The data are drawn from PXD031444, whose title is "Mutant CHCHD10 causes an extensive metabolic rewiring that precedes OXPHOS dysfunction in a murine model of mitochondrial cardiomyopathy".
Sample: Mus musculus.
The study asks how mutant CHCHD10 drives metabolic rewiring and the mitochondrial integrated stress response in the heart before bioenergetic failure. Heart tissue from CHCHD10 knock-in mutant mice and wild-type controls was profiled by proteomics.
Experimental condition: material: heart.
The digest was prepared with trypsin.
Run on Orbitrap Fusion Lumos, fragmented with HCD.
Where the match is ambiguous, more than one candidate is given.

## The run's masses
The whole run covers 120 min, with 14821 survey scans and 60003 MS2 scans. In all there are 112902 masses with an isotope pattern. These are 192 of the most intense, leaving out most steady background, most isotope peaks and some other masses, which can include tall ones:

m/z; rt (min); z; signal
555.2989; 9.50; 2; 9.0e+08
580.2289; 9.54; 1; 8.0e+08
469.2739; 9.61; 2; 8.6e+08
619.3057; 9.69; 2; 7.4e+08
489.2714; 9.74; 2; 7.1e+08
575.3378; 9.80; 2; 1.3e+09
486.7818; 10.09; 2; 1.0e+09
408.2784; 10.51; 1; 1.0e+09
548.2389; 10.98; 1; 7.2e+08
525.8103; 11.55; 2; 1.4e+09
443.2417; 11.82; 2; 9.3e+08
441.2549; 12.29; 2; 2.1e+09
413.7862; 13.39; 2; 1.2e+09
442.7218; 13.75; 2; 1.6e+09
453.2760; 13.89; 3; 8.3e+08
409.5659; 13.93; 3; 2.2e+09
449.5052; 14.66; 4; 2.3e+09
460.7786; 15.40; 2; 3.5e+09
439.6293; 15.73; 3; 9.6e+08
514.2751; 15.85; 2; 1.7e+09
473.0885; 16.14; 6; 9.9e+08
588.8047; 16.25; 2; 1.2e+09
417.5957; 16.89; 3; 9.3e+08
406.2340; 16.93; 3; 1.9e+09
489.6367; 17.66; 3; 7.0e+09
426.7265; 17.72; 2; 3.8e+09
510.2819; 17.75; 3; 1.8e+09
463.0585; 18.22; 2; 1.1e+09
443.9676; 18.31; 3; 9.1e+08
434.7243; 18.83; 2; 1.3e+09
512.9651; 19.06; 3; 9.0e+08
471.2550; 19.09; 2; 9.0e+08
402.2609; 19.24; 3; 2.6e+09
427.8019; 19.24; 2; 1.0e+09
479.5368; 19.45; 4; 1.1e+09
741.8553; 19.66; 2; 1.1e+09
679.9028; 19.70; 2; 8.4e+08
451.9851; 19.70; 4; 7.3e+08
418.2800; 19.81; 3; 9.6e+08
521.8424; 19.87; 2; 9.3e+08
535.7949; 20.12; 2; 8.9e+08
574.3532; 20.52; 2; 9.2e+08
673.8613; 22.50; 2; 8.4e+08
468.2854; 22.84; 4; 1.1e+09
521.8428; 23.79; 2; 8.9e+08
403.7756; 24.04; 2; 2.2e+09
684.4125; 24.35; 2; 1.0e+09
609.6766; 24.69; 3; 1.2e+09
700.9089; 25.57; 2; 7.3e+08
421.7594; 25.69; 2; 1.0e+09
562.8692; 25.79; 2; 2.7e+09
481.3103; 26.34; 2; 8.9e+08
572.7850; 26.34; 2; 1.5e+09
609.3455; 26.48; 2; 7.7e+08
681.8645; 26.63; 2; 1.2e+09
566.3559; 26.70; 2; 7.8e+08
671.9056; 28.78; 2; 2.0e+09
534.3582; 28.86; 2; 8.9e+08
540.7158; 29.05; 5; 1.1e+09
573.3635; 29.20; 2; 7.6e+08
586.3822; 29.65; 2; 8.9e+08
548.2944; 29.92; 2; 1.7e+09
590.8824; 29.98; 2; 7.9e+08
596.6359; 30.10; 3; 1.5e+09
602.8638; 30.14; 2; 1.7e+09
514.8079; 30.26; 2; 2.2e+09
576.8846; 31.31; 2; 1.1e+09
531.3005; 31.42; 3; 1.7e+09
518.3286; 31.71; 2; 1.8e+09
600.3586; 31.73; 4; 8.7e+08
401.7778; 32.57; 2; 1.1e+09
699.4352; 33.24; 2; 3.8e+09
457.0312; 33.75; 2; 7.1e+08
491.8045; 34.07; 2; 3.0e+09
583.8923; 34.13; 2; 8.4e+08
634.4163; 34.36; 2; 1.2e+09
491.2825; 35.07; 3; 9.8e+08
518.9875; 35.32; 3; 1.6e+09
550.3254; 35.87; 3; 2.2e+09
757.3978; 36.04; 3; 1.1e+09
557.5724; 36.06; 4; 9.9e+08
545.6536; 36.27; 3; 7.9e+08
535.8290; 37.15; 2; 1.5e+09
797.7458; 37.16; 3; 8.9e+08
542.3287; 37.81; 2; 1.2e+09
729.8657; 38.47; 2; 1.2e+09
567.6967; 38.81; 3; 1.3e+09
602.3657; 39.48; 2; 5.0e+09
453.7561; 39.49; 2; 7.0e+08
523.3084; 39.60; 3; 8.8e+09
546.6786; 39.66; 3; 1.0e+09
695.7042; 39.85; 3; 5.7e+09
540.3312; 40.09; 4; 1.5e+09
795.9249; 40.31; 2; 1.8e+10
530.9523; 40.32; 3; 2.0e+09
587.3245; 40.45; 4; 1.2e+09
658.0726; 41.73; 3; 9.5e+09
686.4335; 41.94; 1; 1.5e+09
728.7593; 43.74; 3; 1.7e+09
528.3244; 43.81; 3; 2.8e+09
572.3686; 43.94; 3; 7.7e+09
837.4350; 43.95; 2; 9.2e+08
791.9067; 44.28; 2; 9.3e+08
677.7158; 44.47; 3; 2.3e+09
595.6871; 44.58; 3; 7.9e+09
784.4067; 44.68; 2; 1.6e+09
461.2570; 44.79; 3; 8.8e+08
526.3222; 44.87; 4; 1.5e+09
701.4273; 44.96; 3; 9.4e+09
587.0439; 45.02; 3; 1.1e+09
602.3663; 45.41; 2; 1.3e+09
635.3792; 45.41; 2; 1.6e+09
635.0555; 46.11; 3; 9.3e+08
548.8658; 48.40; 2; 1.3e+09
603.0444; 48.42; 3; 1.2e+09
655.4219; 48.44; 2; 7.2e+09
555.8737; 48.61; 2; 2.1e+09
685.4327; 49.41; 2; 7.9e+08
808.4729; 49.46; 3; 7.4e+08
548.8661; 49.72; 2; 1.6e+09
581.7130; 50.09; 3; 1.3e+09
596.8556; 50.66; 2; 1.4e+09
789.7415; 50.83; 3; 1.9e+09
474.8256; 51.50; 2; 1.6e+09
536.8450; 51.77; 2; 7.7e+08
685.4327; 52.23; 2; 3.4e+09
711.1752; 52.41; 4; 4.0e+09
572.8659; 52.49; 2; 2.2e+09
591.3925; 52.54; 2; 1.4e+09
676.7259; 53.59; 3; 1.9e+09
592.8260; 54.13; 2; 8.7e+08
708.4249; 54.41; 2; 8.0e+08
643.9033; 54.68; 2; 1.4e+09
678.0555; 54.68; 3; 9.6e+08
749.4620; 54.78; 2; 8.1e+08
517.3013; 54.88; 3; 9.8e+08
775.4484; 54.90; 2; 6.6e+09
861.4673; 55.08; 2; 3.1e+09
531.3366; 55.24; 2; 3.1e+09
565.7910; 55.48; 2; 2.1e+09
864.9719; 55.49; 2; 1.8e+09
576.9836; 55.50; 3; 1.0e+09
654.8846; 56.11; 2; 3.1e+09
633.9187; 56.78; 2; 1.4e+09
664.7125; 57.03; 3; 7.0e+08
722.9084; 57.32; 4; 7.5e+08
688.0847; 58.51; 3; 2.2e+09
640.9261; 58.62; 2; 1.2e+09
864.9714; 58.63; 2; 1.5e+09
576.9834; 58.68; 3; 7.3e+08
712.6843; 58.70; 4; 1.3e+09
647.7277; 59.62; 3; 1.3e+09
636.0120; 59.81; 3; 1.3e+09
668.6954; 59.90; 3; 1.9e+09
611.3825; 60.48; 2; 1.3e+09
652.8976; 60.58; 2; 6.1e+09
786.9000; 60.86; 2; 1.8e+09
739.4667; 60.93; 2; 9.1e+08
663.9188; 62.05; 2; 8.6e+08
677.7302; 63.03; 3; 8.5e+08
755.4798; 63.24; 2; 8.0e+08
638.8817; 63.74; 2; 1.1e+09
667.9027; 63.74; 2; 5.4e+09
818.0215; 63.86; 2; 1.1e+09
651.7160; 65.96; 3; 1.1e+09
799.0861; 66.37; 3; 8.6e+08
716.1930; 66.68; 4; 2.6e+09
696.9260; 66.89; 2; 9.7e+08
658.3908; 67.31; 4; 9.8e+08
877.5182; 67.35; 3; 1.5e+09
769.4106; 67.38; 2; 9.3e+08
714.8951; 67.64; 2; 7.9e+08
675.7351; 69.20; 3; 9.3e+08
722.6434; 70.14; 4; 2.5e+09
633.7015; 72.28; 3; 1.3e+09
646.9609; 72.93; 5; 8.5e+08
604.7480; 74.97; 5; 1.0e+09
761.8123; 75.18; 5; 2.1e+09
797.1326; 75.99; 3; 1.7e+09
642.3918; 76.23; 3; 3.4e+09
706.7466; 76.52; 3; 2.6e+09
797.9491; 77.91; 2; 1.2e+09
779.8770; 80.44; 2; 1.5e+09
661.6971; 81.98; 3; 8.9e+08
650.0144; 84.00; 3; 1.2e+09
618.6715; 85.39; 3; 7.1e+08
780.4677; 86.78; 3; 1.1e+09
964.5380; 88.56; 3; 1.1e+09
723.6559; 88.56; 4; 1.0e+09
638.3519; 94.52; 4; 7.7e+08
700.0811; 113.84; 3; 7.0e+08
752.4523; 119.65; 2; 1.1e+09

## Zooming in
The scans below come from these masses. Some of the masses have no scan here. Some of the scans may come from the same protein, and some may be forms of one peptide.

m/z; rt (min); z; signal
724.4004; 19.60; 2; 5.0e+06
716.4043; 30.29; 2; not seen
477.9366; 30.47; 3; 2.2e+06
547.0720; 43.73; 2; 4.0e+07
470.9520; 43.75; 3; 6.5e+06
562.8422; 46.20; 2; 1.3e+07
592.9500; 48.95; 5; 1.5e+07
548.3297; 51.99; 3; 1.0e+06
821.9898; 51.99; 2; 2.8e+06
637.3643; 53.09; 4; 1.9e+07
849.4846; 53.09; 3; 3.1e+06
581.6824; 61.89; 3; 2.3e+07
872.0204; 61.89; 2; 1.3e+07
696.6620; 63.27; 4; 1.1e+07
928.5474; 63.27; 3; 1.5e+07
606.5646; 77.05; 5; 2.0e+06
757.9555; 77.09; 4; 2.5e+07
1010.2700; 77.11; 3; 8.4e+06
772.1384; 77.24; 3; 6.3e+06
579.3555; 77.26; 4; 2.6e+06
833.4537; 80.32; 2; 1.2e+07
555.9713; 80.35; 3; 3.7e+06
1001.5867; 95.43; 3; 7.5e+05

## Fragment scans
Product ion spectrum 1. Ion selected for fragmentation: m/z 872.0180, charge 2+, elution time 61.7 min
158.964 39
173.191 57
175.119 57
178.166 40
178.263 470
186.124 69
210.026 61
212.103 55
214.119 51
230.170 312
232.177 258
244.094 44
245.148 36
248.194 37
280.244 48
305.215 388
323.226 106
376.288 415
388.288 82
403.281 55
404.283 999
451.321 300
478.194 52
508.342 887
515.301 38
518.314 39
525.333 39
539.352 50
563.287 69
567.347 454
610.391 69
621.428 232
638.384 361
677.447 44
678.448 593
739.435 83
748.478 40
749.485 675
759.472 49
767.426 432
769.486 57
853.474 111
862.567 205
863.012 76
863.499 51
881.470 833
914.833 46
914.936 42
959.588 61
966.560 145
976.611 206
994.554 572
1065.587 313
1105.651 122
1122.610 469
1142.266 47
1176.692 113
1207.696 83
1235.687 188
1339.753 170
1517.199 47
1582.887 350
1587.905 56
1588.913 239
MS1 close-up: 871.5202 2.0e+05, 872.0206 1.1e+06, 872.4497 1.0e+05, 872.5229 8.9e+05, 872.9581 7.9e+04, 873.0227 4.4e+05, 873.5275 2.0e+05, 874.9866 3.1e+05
Marked peaks:
mz,ion
451.321,y1 +K(+304.21)
508.342,y2 +G
621.428,y3 +I
678.448,y4 +G
749.485,y5 +A
862.567,y6 +I
976.611,y7 +N
1105.651,y8 +E
1176.692,y9 +A
1339.753,y10 +Y
404.283,b1 +(+304.21)-V
567.347,b2 +Y
638.384,b3 +A
767.426,b4 +E
881.470,b5 +N
994.554,b6 +I
1065.587,b7 +A
1122.610,b8 +G
1235.687,b9 +I
959.588,y7-NH3
376.288,a1
539.352,a2
610.391,a3
739.435,a4
853.474,a5
966.560,a6
1207.696,a9
863.012,precursor-H2O(2+)
863.499,precursor-NH3(2+)
244.094,internal EN
478.194,internal YAEN
305.215,whole tag
Best match: (+304.21)-VYAENIAGIGK(+304.21) (99%)
From: Titin (Ttn, A2ASS6)

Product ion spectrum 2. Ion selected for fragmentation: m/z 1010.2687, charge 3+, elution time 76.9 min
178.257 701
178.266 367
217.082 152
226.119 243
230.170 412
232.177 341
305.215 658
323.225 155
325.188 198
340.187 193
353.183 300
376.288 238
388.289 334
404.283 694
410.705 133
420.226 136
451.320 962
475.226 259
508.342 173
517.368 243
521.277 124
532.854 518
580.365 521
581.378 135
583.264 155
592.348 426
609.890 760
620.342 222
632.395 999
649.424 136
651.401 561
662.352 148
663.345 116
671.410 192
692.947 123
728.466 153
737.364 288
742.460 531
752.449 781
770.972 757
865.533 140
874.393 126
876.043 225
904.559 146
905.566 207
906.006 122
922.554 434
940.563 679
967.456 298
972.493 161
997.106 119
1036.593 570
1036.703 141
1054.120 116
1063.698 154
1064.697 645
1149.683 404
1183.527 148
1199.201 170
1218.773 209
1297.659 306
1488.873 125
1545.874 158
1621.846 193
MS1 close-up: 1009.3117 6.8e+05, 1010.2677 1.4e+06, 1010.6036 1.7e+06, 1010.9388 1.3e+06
Marked peaks:
mz,ion
451.320,y1 +K(+304.21)
580.365,y2 +E
651.401,y3 +A
752.449,y4 +T
865.533,y5 +L
922.554,y6 +G
1036.593,y7 +N
1149.683,y8 +I
1488.873,y11 +PLE
1545.874,y12 +G
1199.201,y18(2+)
404.283,b1 +(+304.21)-V
517.368,b2 +L
632.395,b3 +D
1064.697,b4 +K(+304.21)
532.854,b4(2+)
581.378,b5(2+) +P
1218.773,b6 +G
609.890,b6(2+)
742.460,b9(2+) +PPA
770.972,b10(2+) +G
876.043,b12(2+) +PL
940.563,b13(2+) +E
997.106,b14(2+) +I
1054.120,b15(2+) +N
376.288,a1
1036.703,a4
226.119,internal PAG
340.187,internal PLE
420.226,internal PGPPA
305.215,whole tag
Best match: (+304.21)-VLDK(+304.21)PGPPAGPLEINGLTAEK(+304.21) (99%)
From: Titin (Ttn, A2ASS6)

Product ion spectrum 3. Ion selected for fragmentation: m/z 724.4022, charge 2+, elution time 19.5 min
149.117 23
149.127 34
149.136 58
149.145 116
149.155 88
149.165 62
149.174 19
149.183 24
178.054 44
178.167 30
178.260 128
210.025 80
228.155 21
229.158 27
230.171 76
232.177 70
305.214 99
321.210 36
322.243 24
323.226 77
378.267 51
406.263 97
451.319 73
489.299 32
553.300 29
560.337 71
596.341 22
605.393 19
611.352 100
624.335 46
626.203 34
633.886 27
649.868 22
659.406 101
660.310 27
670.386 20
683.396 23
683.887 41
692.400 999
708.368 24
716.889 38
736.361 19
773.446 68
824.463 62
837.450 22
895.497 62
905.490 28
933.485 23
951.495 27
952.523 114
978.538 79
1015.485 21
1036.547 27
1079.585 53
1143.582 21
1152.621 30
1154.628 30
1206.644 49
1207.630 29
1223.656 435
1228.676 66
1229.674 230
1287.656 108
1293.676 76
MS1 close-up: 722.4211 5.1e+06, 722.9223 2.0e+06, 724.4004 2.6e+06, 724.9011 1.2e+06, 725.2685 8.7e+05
Marked peaks:
mz,ion
451.319,y1 +K(+304.21)
611.352,y2 +C(+57.02)
824.463,y4 +VN
895.497,y5 +A
406.263,b1 +(+304.21)-T
553.300,b2 +M(+15.99)
624.335,b3 +A
837.450,b5 +VN
708.368,y3-NH3
978.538,y6-CH4SO
489.299,b2-CH4SO
560.337,b3-CH4SO
659.406,b4-CH4SO
773.446,b5-CH4SO
933.485,b6-CH4SO
378.267,a1
596.341,a3
692.400,precursor-CH4SO(2+)
305.214,whole tag
Best match: (+304.21)-TM(+15.99)AVNC(+57.02)K(+304.21) (90%)
From: Titin (Ttn, A2ASS6)

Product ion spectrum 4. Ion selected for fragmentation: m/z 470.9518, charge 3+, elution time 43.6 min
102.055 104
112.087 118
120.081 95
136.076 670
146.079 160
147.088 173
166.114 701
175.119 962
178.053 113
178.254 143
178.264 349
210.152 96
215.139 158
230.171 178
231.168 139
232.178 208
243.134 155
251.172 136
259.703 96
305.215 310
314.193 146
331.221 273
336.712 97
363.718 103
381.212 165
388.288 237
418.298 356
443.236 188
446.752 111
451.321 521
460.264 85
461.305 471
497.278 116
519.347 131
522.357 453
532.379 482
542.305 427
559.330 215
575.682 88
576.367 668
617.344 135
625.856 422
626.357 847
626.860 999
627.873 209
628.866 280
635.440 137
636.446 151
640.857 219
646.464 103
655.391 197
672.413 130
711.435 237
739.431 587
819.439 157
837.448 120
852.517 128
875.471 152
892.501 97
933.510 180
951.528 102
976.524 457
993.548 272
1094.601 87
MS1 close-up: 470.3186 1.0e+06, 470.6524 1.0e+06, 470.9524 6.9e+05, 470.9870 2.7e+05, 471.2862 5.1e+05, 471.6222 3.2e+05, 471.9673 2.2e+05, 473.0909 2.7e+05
Marked peaks:
mz,ion
175.119,y1 +R
331.221,y2 +R
166.114,y2(2+)
460.264,y3 +E
559.330,y4 +V
672.413,y5 +I
336.712,y5(2+)
892.501,y7 +GY
446.752,y7(2+)
993.548,y8 +T
497.278,y8(2+)
418.298,b1 +(+304.21)-I
519.347,b2 +T
576.367,b3 +G
739.431,b4 +Y
852.517,b5 +I
314.193,y2-NH3
443.236,y3-NH3
542.305,y4-NH3
655.391,y5-NH3
875.471,y7-NH3
976.524,y8-NH3
711.435,a4
102.055,imm E
112.087,imm R-NH3
136.076,imm Y
305.215,whole tag
Best match: (+304.21)-ITGYIVERR (99%)
From: Titin (Ttn, A2ASS6)

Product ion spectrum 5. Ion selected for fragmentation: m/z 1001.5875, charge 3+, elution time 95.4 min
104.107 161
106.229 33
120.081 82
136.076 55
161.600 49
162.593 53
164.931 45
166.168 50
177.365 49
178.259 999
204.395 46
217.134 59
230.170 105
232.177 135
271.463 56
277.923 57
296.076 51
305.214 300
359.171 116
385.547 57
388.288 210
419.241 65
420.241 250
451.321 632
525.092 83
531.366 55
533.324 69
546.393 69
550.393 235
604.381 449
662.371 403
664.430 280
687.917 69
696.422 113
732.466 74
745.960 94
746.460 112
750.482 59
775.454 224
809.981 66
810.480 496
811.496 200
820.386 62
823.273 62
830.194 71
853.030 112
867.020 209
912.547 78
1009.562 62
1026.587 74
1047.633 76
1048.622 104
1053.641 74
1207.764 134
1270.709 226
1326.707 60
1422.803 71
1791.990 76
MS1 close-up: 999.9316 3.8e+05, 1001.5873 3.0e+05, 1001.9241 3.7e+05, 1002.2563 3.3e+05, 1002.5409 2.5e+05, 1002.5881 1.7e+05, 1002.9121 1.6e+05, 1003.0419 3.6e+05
Marked peaks:
mz,ion
451.321,y1 +K(+304.21)
550.393,y2 +V
664.430,y3 +N
811.496,y4 +F
912.547,y5 +T
1026.587,y6 +N
1270.709,y8 +PF
420.241,b1 +(+304.21)-D
533.324,b2 +I
662.371,b3 +E
775.454,b4 +I
1207.764,b5 +K(+304.21)
604.381,b5(2+)
696.422,b7(2+) +PS
745.960,b8(2+) +V
810.480,b9(2+) +E
867.020,b10(2+) +L
1009.562,y6-NH3
687.917,b7-NH3(2+)
359.171,internal PFN
546.393,internal IK(+304.21)
120.081,imm F
305.214,whole tag
746.460,b8(2+) iso1
Best match: (+304.21)-DIEIK(+304.21)PSVELPFNTFNVK(+304.21) (99%)
From: Titin (Ttn, A2ASS6)

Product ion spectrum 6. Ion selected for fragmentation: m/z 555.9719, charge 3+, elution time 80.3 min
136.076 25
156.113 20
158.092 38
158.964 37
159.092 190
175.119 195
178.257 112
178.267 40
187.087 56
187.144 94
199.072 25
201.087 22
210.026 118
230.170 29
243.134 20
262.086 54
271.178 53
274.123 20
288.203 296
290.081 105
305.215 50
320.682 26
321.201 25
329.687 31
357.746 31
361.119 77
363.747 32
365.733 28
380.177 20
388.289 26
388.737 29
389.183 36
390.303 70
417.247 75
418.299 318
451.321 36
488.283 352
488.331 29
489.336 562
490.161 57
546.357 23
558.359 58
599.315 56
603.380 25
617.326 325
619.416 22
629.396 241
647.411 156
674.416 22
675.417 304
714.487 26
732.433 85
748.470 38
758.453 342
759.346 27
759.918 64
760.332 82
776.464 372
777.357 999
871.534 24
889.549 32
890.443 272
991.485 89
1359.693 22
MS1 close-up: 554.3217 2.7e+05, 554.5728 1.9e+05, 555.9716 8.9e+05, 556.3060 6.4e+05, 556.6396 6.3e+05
Marked peaks:
mz,ion
175.119,y1 +R
288.203,y2 +L
417.247,y3 +E
488.283,y4 +A
617.326,y5 +E
777.357,y6 +C(+57.02)
389.183,y6(2+)
890.443,y7 +I
991.485,y8 +T
418.299,b1 +(+304.21)-L
489.336,b2 +A
675.417,b3 +W
776.464,b4 +T
889.549,b5 +I
158.092,y1-NH3
271.178,y2-NH3
599.315,y5-H2O
759.346,y6-H2O
760.332,y6-NH3
380.177,y6-H2O(2+)
758.453,b4-H2O
871.534,b5-H2O
390.303,a1
748.470,a4
201.087,internal EA
243.134,internal EL
262.086,internal C(+57.02)E-CO
274.123,internal IC(+57.02)
290.081,internal C(+57.02)E
361.119,internal C(+57.02)EA
490.161,internal C(+57.02)EAE
159.092,imm W
305.215,whole tag
Best match: (+304.21)-LAWTIC(+57.02)EAELR (99%)
From: Titin (Ttn, A2ASS6)

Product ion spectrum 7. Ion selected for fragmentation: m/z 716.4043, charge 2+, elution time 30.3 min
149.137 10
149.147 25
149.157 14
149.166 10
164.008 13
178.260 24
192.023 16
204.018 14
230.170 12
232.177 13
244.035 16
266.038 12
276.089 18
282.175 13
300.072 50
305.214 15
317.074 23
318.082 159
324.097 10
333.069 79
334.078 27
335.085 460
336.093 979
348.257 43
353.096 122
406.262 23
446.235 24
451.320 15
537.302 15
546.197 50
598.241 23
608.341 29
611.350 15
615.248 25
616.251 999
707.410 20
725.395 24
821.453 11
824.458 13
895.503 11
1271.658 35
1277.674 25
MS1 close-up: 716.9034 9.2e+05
Against scan 3, this peptide measures about 16.00 Da lighter. Shared peaks include scan 3's b1, y1, y2, y4 and y5. Moved by the same mass: scan 3's b2 to 537.302, b3 to 608.341, b5 to 821.453.
Marked peaks:
mz,ion
451.320,y1 +K(+304.21)
611.350,y2 +C(+57.02)
725.395,y3 +N
824.458,y4 +V
895.503,y5 +A
406.262,b1 +(+304.21)-T
537.302,b2 +M
608.341,b3 +A
707.410,b4 +V
821.453,b5 +N
305.214,whole tag
Best match: (+304.21)-TMAVNC(+57.02)K(+304.21) (90%)
From: Titin (Ttn, A2ASS6)

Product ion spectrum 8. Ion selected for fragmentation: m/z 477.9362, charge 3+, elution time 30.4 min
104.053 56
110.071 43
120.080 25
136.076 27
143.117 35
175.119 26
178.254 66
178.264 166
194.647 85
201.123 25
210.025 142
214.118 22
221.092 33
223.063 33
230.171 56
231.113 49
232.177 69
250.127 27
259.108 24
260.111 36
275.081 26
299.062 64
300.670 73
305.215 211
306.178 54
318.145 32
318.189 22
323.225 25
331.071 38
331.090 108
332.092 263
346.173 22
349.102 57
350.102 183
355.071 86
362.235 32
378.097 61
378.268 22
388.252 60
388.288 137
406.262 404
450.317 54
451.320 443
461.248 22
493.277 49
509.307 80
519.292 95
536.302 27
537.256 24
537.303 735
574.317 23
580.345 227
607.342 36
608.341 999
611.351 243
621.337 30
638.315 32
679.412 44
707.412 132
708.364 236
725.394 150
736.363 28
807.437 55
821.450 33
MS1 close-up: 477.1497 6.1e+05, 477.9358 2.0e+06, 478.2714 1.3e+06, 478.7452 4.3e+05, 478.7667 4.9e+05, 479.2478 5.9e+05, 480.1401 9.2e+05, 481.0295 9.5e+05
The same neutral mass as scan 7, at another charge and at about the same time. The peaks in common include scan 7's b1, b2, b3, b4, b5, y1, y2 and y3.
Marked peaks:
mz,ion
451.320,y1 +K(+304.21)
611.351,y2 +C(+57.02)
306.178,y2(2+)
725.394,y3 +N
406.262,b1 +(+304.21)-T
537.303,b2 +M
608.341,b3 +A
707.412,b4 +V
821.450,b5 +N
708.364,y3-NH3
807.437,y4-NH3
519.292,b2-H2O
378.268,a1
509.307,a2
580.345,a3
679.412,a4
214.118,internal VN
275.081,internal NC(+57.02)
104.053,imm M
305.215,whole tag
Best match: (+304.21)-TMAVNC(+57.02)K(+304.21) (99%)
From: Titin (Ttn, A2ASS6)

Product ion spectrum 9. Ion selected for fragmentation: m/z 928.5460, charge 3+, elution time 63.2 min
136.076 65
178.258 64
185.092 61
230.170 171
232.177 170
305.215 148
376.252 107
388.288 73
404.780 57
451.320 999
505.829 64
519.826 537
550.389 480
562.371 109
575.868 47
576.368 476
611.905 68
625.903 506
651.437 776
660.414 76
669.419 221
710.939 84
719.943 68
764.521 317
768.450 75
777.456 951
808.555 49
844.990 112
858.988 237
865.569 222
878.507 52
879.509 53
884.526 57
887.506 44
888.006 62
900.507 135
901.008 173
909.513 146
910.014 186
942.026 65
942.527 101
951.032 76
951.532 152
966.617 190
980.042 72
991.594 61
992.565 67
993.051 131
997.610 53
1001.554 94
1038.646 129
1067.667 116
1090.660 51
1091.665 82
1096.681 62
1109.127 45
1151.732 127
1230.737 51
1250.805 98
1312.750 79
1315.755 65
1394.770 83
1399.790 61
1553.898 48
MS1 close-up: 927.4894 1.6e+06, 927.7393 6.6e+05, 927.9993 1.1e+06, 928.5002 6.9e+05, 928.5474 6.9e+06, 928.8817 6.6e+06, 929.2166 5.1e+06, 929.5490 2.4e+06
Marked peaks:
mz,ion
451.320,y1 +K(+304.21)
550.389,y2 +V
651.437,y3 +T
764.521,y4 +L
865.569,y5 +T
966.617,y6 +T
1067.667,y7 +T
1230.737,y8 +Y
376.252,b1 +(+304.21)-A
808.555,b2 +K(+304.21)
404.780,b2(2+)
1038.646,b4 +TE
519.826,b4(2+)
1151.732,b5 +I
576.368,b5(2+)
1250.805,b6 +V
625.903,b6(2+)
669.419,b7(2+) +S
719.943,b8(2+) +T
1553.898,b9 +D
777.456,b9(2+)
858.988,b10(2+) +Y
909.513,b11(2+) +T
660.414,b7-H2O(2+)
710.939,b8-H2O(2+)
768.450,b9-H2O(2+)
900.507,b11-H2O(2+)
951.032,b12-H2O(2+)
1001.554,b13-H2O(2+)
136.076,imm Y
305.215,whole tag
901.008,b11-H2O(2+) iso1
910.014,b11(2+) iso1
951.532,b12-H2O(2+) iso1
Best match: (+304.21)-AK(+304.21)TEIVSTDYTTTLTVK(+304.21) (99%)
From: Titin (Ttn, A2ASS6)

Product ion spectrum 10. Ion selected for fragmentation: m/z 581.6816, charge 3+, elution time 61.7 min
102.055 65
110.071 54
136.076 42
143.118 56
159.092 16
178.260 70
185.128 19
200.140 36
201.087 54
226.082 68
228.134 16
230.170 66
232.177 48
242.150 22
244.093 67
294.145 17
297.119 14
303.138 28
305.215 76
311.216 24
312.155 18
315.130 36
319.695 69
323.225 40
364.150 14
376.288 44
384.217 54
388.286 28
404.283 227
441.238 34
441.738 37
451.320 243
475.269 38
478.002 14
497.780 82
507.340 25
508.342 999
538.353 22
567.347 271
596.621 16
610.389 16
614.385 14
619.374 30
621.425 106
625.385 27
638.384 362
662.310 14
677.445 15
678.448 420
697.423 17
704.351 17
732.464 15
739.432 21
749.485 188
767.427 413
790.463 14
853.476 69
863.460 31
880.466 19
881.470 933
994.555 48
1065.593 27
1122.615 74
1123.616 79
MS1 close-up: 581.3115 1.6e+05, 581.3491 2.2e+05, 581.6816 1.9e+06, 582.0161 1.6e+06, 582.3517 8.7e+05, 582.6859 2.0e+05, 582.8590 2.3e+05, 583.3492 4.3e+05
The same neutral mass as scan 1, at another charge and at about the same time. Recurring here: that scan's b6, b7, b8, y1, y2, y3, y4 and y5.
Marked peaks:
mz,ion
451.320,y1 +K(+304.21)
508.342,y2 +G
621.425,y3 +I
311.216,y3(2+)
678.448,y4 +G
749.485,y5 +A
404.283,b1 +(+304.21)-V
567.347,b2 +Y
638.384,b3 +A
767.427,b4 +E
881.470,b5 +N
994.555,b6 +I
1065.593,b7 +A
1122.615,b8 +G
732.464,y5-NH3
863.460,b5-H2O
376.288,a1
610.389,a3
739.432,a4
853.476,a5
185.128,internal IA
200.140,internal NI-CO
201.087,internal AE
226.082,internal EN-H2O
228.134,internal NI
242.150,internal IAG
244.093,internal EN
297.119,internal AEN-H2O
315.130,internal AEN
364.150,internal YAE
102.055,imm E
136.076,imm Y
305.215,whole tag
1123.616,b8 iso1
Best match: (+304.21)-VYAENIAGIGK(+304.21) (99%)
From: Titin (Ttn, A2ASS6)

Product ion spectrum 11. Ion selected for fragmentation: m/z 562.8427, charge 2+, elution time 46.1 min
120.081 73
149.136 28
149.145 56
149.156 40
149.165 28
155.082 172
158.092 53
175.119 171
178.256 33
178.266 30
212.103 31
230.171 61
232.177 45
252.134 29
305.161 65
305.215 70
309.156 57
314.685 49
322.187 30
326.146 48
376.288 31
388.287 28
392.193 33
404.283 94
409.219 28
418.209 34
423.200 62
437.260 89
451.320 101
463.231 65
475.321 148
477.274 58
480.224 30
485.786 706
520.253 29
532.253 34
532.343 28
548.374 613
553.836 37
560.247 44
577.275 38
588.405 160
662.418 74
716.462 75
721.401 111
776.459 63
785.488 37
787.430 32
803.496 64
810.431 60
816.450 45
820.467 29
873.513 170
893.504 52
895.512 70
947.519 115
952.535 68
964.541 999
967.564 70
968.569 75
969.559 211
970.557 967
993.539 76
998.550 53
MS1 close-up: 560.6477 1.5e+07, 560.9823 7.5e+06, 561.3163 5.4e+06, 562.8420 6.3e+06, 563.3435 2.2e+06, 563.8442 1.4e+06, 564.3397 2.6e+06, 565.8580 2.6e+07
Marked peaks:
mz,ion
175.119,y1 +R
322.187,y2 +F
409.219,y3 +S
721.401,y6 +AIQ
404.283,b1 +(+304.21)-V
475.321,b2 +A
588.405,b3 +I
716.462,b4 +Q
803.496,b5 +S
158.092,y1-NH3
305.161,y2-NH3
392.193,y3-NH3
520.253,y4-NH3
785.488,b5-H2O
376.288,a1
553.836,precursor-H2O(2+)
120.081,imm F
305.215,whole tag
Best match: (+304.21)-VAIQSFR (99%)
From: Titin (Ttn, A2ASS6)

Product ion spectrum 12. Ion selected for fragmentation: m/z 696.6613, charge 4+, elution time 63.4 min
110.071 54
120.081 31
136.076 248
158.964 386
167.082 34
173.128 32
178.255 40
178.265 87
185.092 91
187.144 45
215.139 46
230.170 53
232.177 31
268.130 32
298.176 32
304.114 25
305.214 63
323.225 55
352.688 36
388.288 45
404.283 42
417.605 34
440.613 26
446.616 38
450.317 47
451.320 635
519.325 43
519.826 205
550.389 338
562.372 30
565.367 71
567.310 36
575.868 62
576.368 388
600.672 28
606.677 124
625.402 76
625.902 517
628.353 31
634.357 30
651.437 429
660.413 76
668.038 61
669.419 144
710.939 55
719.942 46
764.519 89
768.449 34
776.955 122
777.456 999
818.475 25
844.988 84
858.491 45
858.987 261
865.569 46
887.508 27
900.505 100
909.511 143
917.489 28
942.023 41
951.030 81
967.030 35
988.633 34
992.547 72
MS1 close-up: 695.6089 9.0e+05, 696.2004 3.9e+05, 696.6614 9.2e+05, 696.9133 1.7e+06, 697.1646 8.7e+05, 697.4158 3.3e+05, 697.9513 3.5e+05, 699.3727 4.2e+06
Same neutral mass as scan 9, in a different charge state and at about the same time. The peaks in common include scan 9's b9(2+), b10(2+), b11(2+), y1, y2, y3, y4 and y5.
Marked peaks:
mz,ion
451.320,y1 +K(+304.21)
550.389,y2 +V
651.437,y3 +T
764.519,y4 +L
865.569,y5 +T
519.826,b4(2+)
576.368,b5(2+) +I
625.902,b6(2+) +V
669.419,b7(2+) +S
719.942,b8(2+) +T
777.456,b9(2+) +D
858.987,b10(2+) +Y
909.511,b11(2+) +T
660.413,b7-H2O(2+)
710.939,b8-H2O(2+)
768.449,b9-H2O(2+)
900.505,b11-H2O(2+)
951.030,b12-H2O(2+)
187.144,internal TL-CO
215.139,internal TL
304.114,internal STD
136.076,imm Y
305.214,whole tag
Best match: (+304.21)-AK(+304.21)TEIVSTDYTTTLTVK(+304.21) (99%)
From: Titin (Ttn, A2ASS6)

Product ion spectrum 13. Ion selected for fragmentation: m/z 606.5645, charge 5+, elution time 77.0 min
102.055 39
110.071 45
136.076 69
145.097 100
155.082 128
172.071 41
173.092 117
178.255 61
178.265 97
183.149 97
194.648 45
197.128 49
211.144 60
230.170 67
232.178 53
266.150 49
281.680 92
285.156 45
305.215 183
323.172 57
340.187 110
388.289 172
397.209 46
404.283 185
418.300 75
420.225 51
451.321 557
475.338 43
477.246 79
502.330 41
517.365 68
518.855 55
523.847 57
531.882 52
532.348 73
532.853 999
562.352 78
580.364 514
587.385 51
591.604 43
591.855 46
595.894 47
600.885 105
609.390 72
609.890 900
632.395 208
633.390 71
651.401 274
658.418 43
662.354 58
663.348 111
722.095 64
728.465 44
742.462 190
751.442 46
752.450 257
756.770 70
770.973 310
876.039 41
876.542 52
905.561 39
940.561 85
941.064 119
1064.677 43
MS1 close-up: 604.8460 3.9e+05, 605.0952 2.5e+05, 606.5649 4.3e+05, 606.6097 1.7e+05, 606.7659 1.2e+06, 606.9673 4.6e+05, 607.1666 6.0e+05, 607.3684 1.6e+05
The same neutral mass as scan 2, at another charge and at about the same time. Recurring here: scan 2's b9(2+), b10(2+), b12(2+), b13(2+), y1, y2, y3 and y4.
Marked peaks:
mz,ion
451.321,y1 +K(+304.21)
580.364,y2 +E
651.401,y3 +A
752.450,y4 +T
404.283,b1 +(+304.21)-V
517.365,b2 +L
632.395,b3 +D
532.853,b4(2+) +K(+304.21)
609.890,b6(2+) +PG
658.418,b7(2+) +P
742.462,b9(2+) +PA
770.973,b10(2+) +G
876.039,b12(2+) +PL
940.561,b13(2+) +E
562.352,y2-H2O
281.680,y2-H2O(2+)
633.390,y3-H2O
523.847,b4-H2O(2+)
600.885,b6-H2O(2+)
145.097,internal TA-CO
155.082,internal PG
172.071,internal NG
173.092,internal TA
183.149,internal PL-CO
211.144,internal PL
266.150,internal PPA
285.156,internal ING
323.172,internal GPPA
340.187,internal PLE
397.209,internal GPLE
420.225,internal PGPPA
477.246,internal PGPPAG
587.385,internal K(+304.21)PG
102.055,imm E
305.215,whole tag
876.542,b12(2+) iso1
941.064,b13(2+) iso1
Best match: (+304.21)-VLDK(+304.21)PGPPAGPLEINGLTAEK(+304.21) (99%)
From: Titin (Ttn, A2ASS6)

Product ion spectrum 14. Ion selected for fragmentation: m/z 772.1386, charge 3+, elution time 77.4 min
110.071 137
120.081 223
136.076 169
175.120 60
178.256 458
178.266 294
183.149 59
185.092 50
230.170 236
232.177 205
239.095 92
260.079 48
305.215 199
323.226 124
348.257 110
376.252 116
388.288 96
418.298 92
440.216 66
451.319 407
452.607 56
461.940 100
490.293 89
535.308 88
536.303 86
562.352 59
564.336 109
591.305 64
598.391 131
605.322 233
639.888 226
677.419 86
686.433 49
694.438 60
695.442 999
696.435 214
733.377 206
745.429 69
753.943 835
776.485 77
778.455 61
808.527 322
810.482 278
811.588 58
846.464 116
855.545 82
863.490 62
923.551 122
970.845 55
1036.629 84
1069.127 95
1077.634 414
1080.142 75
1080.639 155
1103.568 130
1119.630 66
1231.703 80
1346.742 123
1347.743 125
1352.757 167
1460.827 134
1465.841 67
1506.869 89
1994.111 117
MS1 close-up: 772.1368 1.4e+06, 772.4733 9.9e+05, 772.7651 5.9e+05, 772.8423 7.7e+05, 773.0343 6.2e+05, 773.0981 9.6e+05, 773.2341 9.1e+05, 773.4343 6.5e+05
Marked peaks:
mz,ion
451.319,y1 +K(+304.21)
598.391,y2 +F
695.442,y3 +P
808.527,y4 +I
923.551,y5 +D
1036.629,y6 +I
855.545,y9(2+) +QLK(+304.21)
376.252,b1 +(+304.21)-A
490.293,b2 +N
605.322,b3 +D
733.377,b4 +Q
846.464,b5 +L
639.888,b6(2+) +K(+304.21)
696.435,b7(2+) +I
1506.869,b8 +D
753.943,b8(2+)
810.482,b9(2+) +I
745.429,b8-NH3(2+)
348.257,a1
120.081,imm F
305.215,whole tag
Best match: (+304.21)-ANDQLK(+304.21)IDIPFK(+304.21) (99%)
From: Titin (Ttn, A2ASS6)

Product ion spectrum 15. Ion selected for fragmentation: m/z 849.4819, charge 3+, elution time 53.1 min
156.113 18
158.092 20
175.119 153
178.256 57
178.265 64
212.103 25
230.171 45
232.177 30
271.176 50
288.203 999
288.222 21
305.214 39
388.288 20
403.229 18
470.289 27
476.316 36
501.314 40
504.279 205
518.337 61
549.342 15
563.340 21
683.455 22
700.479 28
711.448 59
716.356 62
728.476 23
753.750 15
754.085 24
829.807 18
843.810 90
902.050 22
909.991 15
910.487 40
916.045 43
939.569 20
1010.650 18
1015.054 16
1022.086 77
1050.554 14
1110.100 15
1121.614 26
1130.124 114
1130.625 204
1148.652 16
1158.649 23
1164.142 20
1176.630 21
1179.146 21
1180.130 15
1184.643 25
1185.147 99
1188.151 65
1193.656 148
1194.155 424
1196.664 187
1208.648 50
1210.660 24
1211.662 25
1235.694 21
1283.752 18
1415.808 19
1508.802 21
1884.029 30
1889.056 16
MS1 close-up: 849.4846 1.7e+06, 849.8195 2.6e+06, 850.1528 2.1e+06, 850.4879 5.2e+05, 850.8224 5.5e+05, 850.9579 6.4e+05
Marked peaks:
mz,ion
175.119,y1 +R
288.203,y2 +L
403.229,y3 +D
504.279,y4 +T
716.356,y6 +PD
1148.652,y7 +K(+304.21)
1235.694,y8 +S
1508.802,y10 +SW
909.991,y13(2+) +PNV
1015.054,y15(2+) +PI
518.337,b2 +(+304.21)-GR
728.476,b4 +PI
939.569,b6 +PN
470.289,b6(2+)
563.340,b8(2+) +VS
916.045,b11(2+) +WSK(+304.21)
1022.086,b13(2+) +PD
1130.124,b15(2+) +TD
158.092,y1-NH3
271.176,y2-NH3
501.314,b2-NH3
711.448,b4-NH3
1121.614,b15-NH3(2+)
700.479,a4
843.810,precursor-NH3(3+)
212.103,internal PN
305.214,whole tag
1130.625,b15(2+) iso1
Best match: (+304.21)-GRPIPNVSWSK(+304.21)PDTDLR (99%)
From: Titin (Ttn, A2ASS6)

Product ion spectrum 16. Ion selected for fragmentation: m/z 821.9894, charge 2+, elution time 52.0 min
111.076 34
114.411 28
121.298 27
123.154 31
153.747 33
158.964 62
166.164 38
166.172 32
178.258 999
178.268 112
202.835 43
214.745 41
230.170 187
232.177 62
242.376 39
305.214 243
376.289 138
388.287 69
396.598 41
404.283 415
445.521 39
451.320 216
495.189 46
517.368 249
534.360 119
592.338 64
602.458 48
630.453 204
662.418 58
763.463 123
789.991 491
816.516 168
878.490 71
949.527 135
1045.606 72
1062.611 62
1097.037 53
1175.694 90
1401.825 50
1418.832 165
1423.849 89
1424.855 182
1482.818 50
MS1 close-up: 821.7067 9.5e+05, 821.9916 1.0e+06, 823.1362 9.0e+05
Marked peaks:
mz,ion
451.320,y1 +K(+304.21)
404.283,b1 +(+304.21)-V
517.368,b2 +L
630.453,b3 +I
816.516,b5 +AD
534.360,y2-CH4SO
662.418,y3-CH4SO
763.463,y4-CH4SO
878.490,y5-CH4SO
949.527,y6-CH4SO
1062.611,y7-CH4SO
1175.694,y8-CH4SO
376.289,a1
602.458,a3
789.991,precursor-CH4SO(2+)
305.214,whole tag
Best match: (+304.21)-VLIADTQM(+15.99)K(+304.21) (99%)
From: Titin (Ttn, A2ASS6)

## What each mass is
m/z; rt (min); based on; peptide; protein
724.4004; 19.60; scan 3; (+304.21)-TM(+15.99)AVNC(+57.02)K(+304.21); Ttn
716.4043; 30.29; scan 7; (+304.21)-TMAVNC(+57.02)K(+304.21); Ttn
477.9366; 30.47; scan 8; (+304.21)-TMAVNC(+57.02)K(+304.21); Ttn
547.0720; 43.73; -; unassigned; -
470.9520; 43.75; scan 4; (+304.21)-ITGYIVERR; Ttn
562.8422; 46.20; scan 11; (+304.21)-VAIQSFR; Ttn
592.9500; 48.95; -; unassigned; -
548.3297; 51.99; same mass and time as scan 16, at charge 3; (+304.21)-VLIADTQM(+15.99)K(+304.21); Ttn
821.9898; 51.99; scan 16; (+304.21)-VLIADTQM(+15.99)K(+304.21); Ttn
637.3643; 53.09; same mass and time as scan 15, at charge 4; (+304.21)-GRPIPNVSWSK(+304.21)PDTDLR; Ttn
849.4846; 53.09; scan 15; (+304.21)-GRPIPNVSWSK(+304.21)PDTDLR; Ttn
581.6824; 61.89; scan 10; (+304.21)-VYAENIAGIGK(+304.21); Ttn
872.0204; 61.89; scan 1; (+304.21)-VYAENIAGIGK(+304.21); Ttn
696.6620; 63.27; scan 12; (+304.21)-AK(+304.21)TEIVSTDYTTTLTVK(+304.21); Ttn
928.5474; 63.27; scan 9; (+304.21)-AK(+304.21)TEIVSTDYTTTLTVK(+304.21); Ttn
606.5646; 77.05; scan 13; (+304.21)-VLDK(+304.21)PGPPAGPLEINGLTAEK(+304.21); Ttn
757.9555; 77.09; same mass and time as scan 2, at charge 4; (+304.21)-VLDK(+304.21)PGPPAGPLEINGLTAEK(+304.21); Ttn
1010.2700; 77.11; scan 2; (+304.21)-VLDK(+304.21)PGPPAGPLEINGLTAEK(+304.21); Ttn
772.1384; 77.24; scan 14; (+304.21)-ANDQLK(+304.21)IDIPFK(+304.21); Ttn
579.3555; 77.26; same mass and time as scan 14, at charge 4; (+304.21)-ANDQLK(+304.21)IDIPFK(+304.21); Ttn
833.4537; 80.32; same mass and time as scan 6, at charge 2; (+304.21)-LAWTIC(+57.02)EAELR; Ttn
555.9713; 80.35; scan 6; (+304.21)-LAWTIC(+57.02)EAELR; Ttn
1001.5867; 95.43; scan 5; (+304.21)-DIEIK(+304.21)PSVELPFNTFNVK(+304.21); Ttn

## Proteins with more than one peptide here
- Scans 1, 2, 3, 4, 5, 6, 7, 8, 9, 10, 11, 12, 13, 14, 15 and 16: 11 peptides of Titin (Ttn, A2ASS6). These scans cover residues 27179-27208, 27428-27436, 27450-27460, 27505-27513, 27623-27639, 27661-27688, 27717-27727, 27921-27927 and 28001-28017 of its 35213 residues.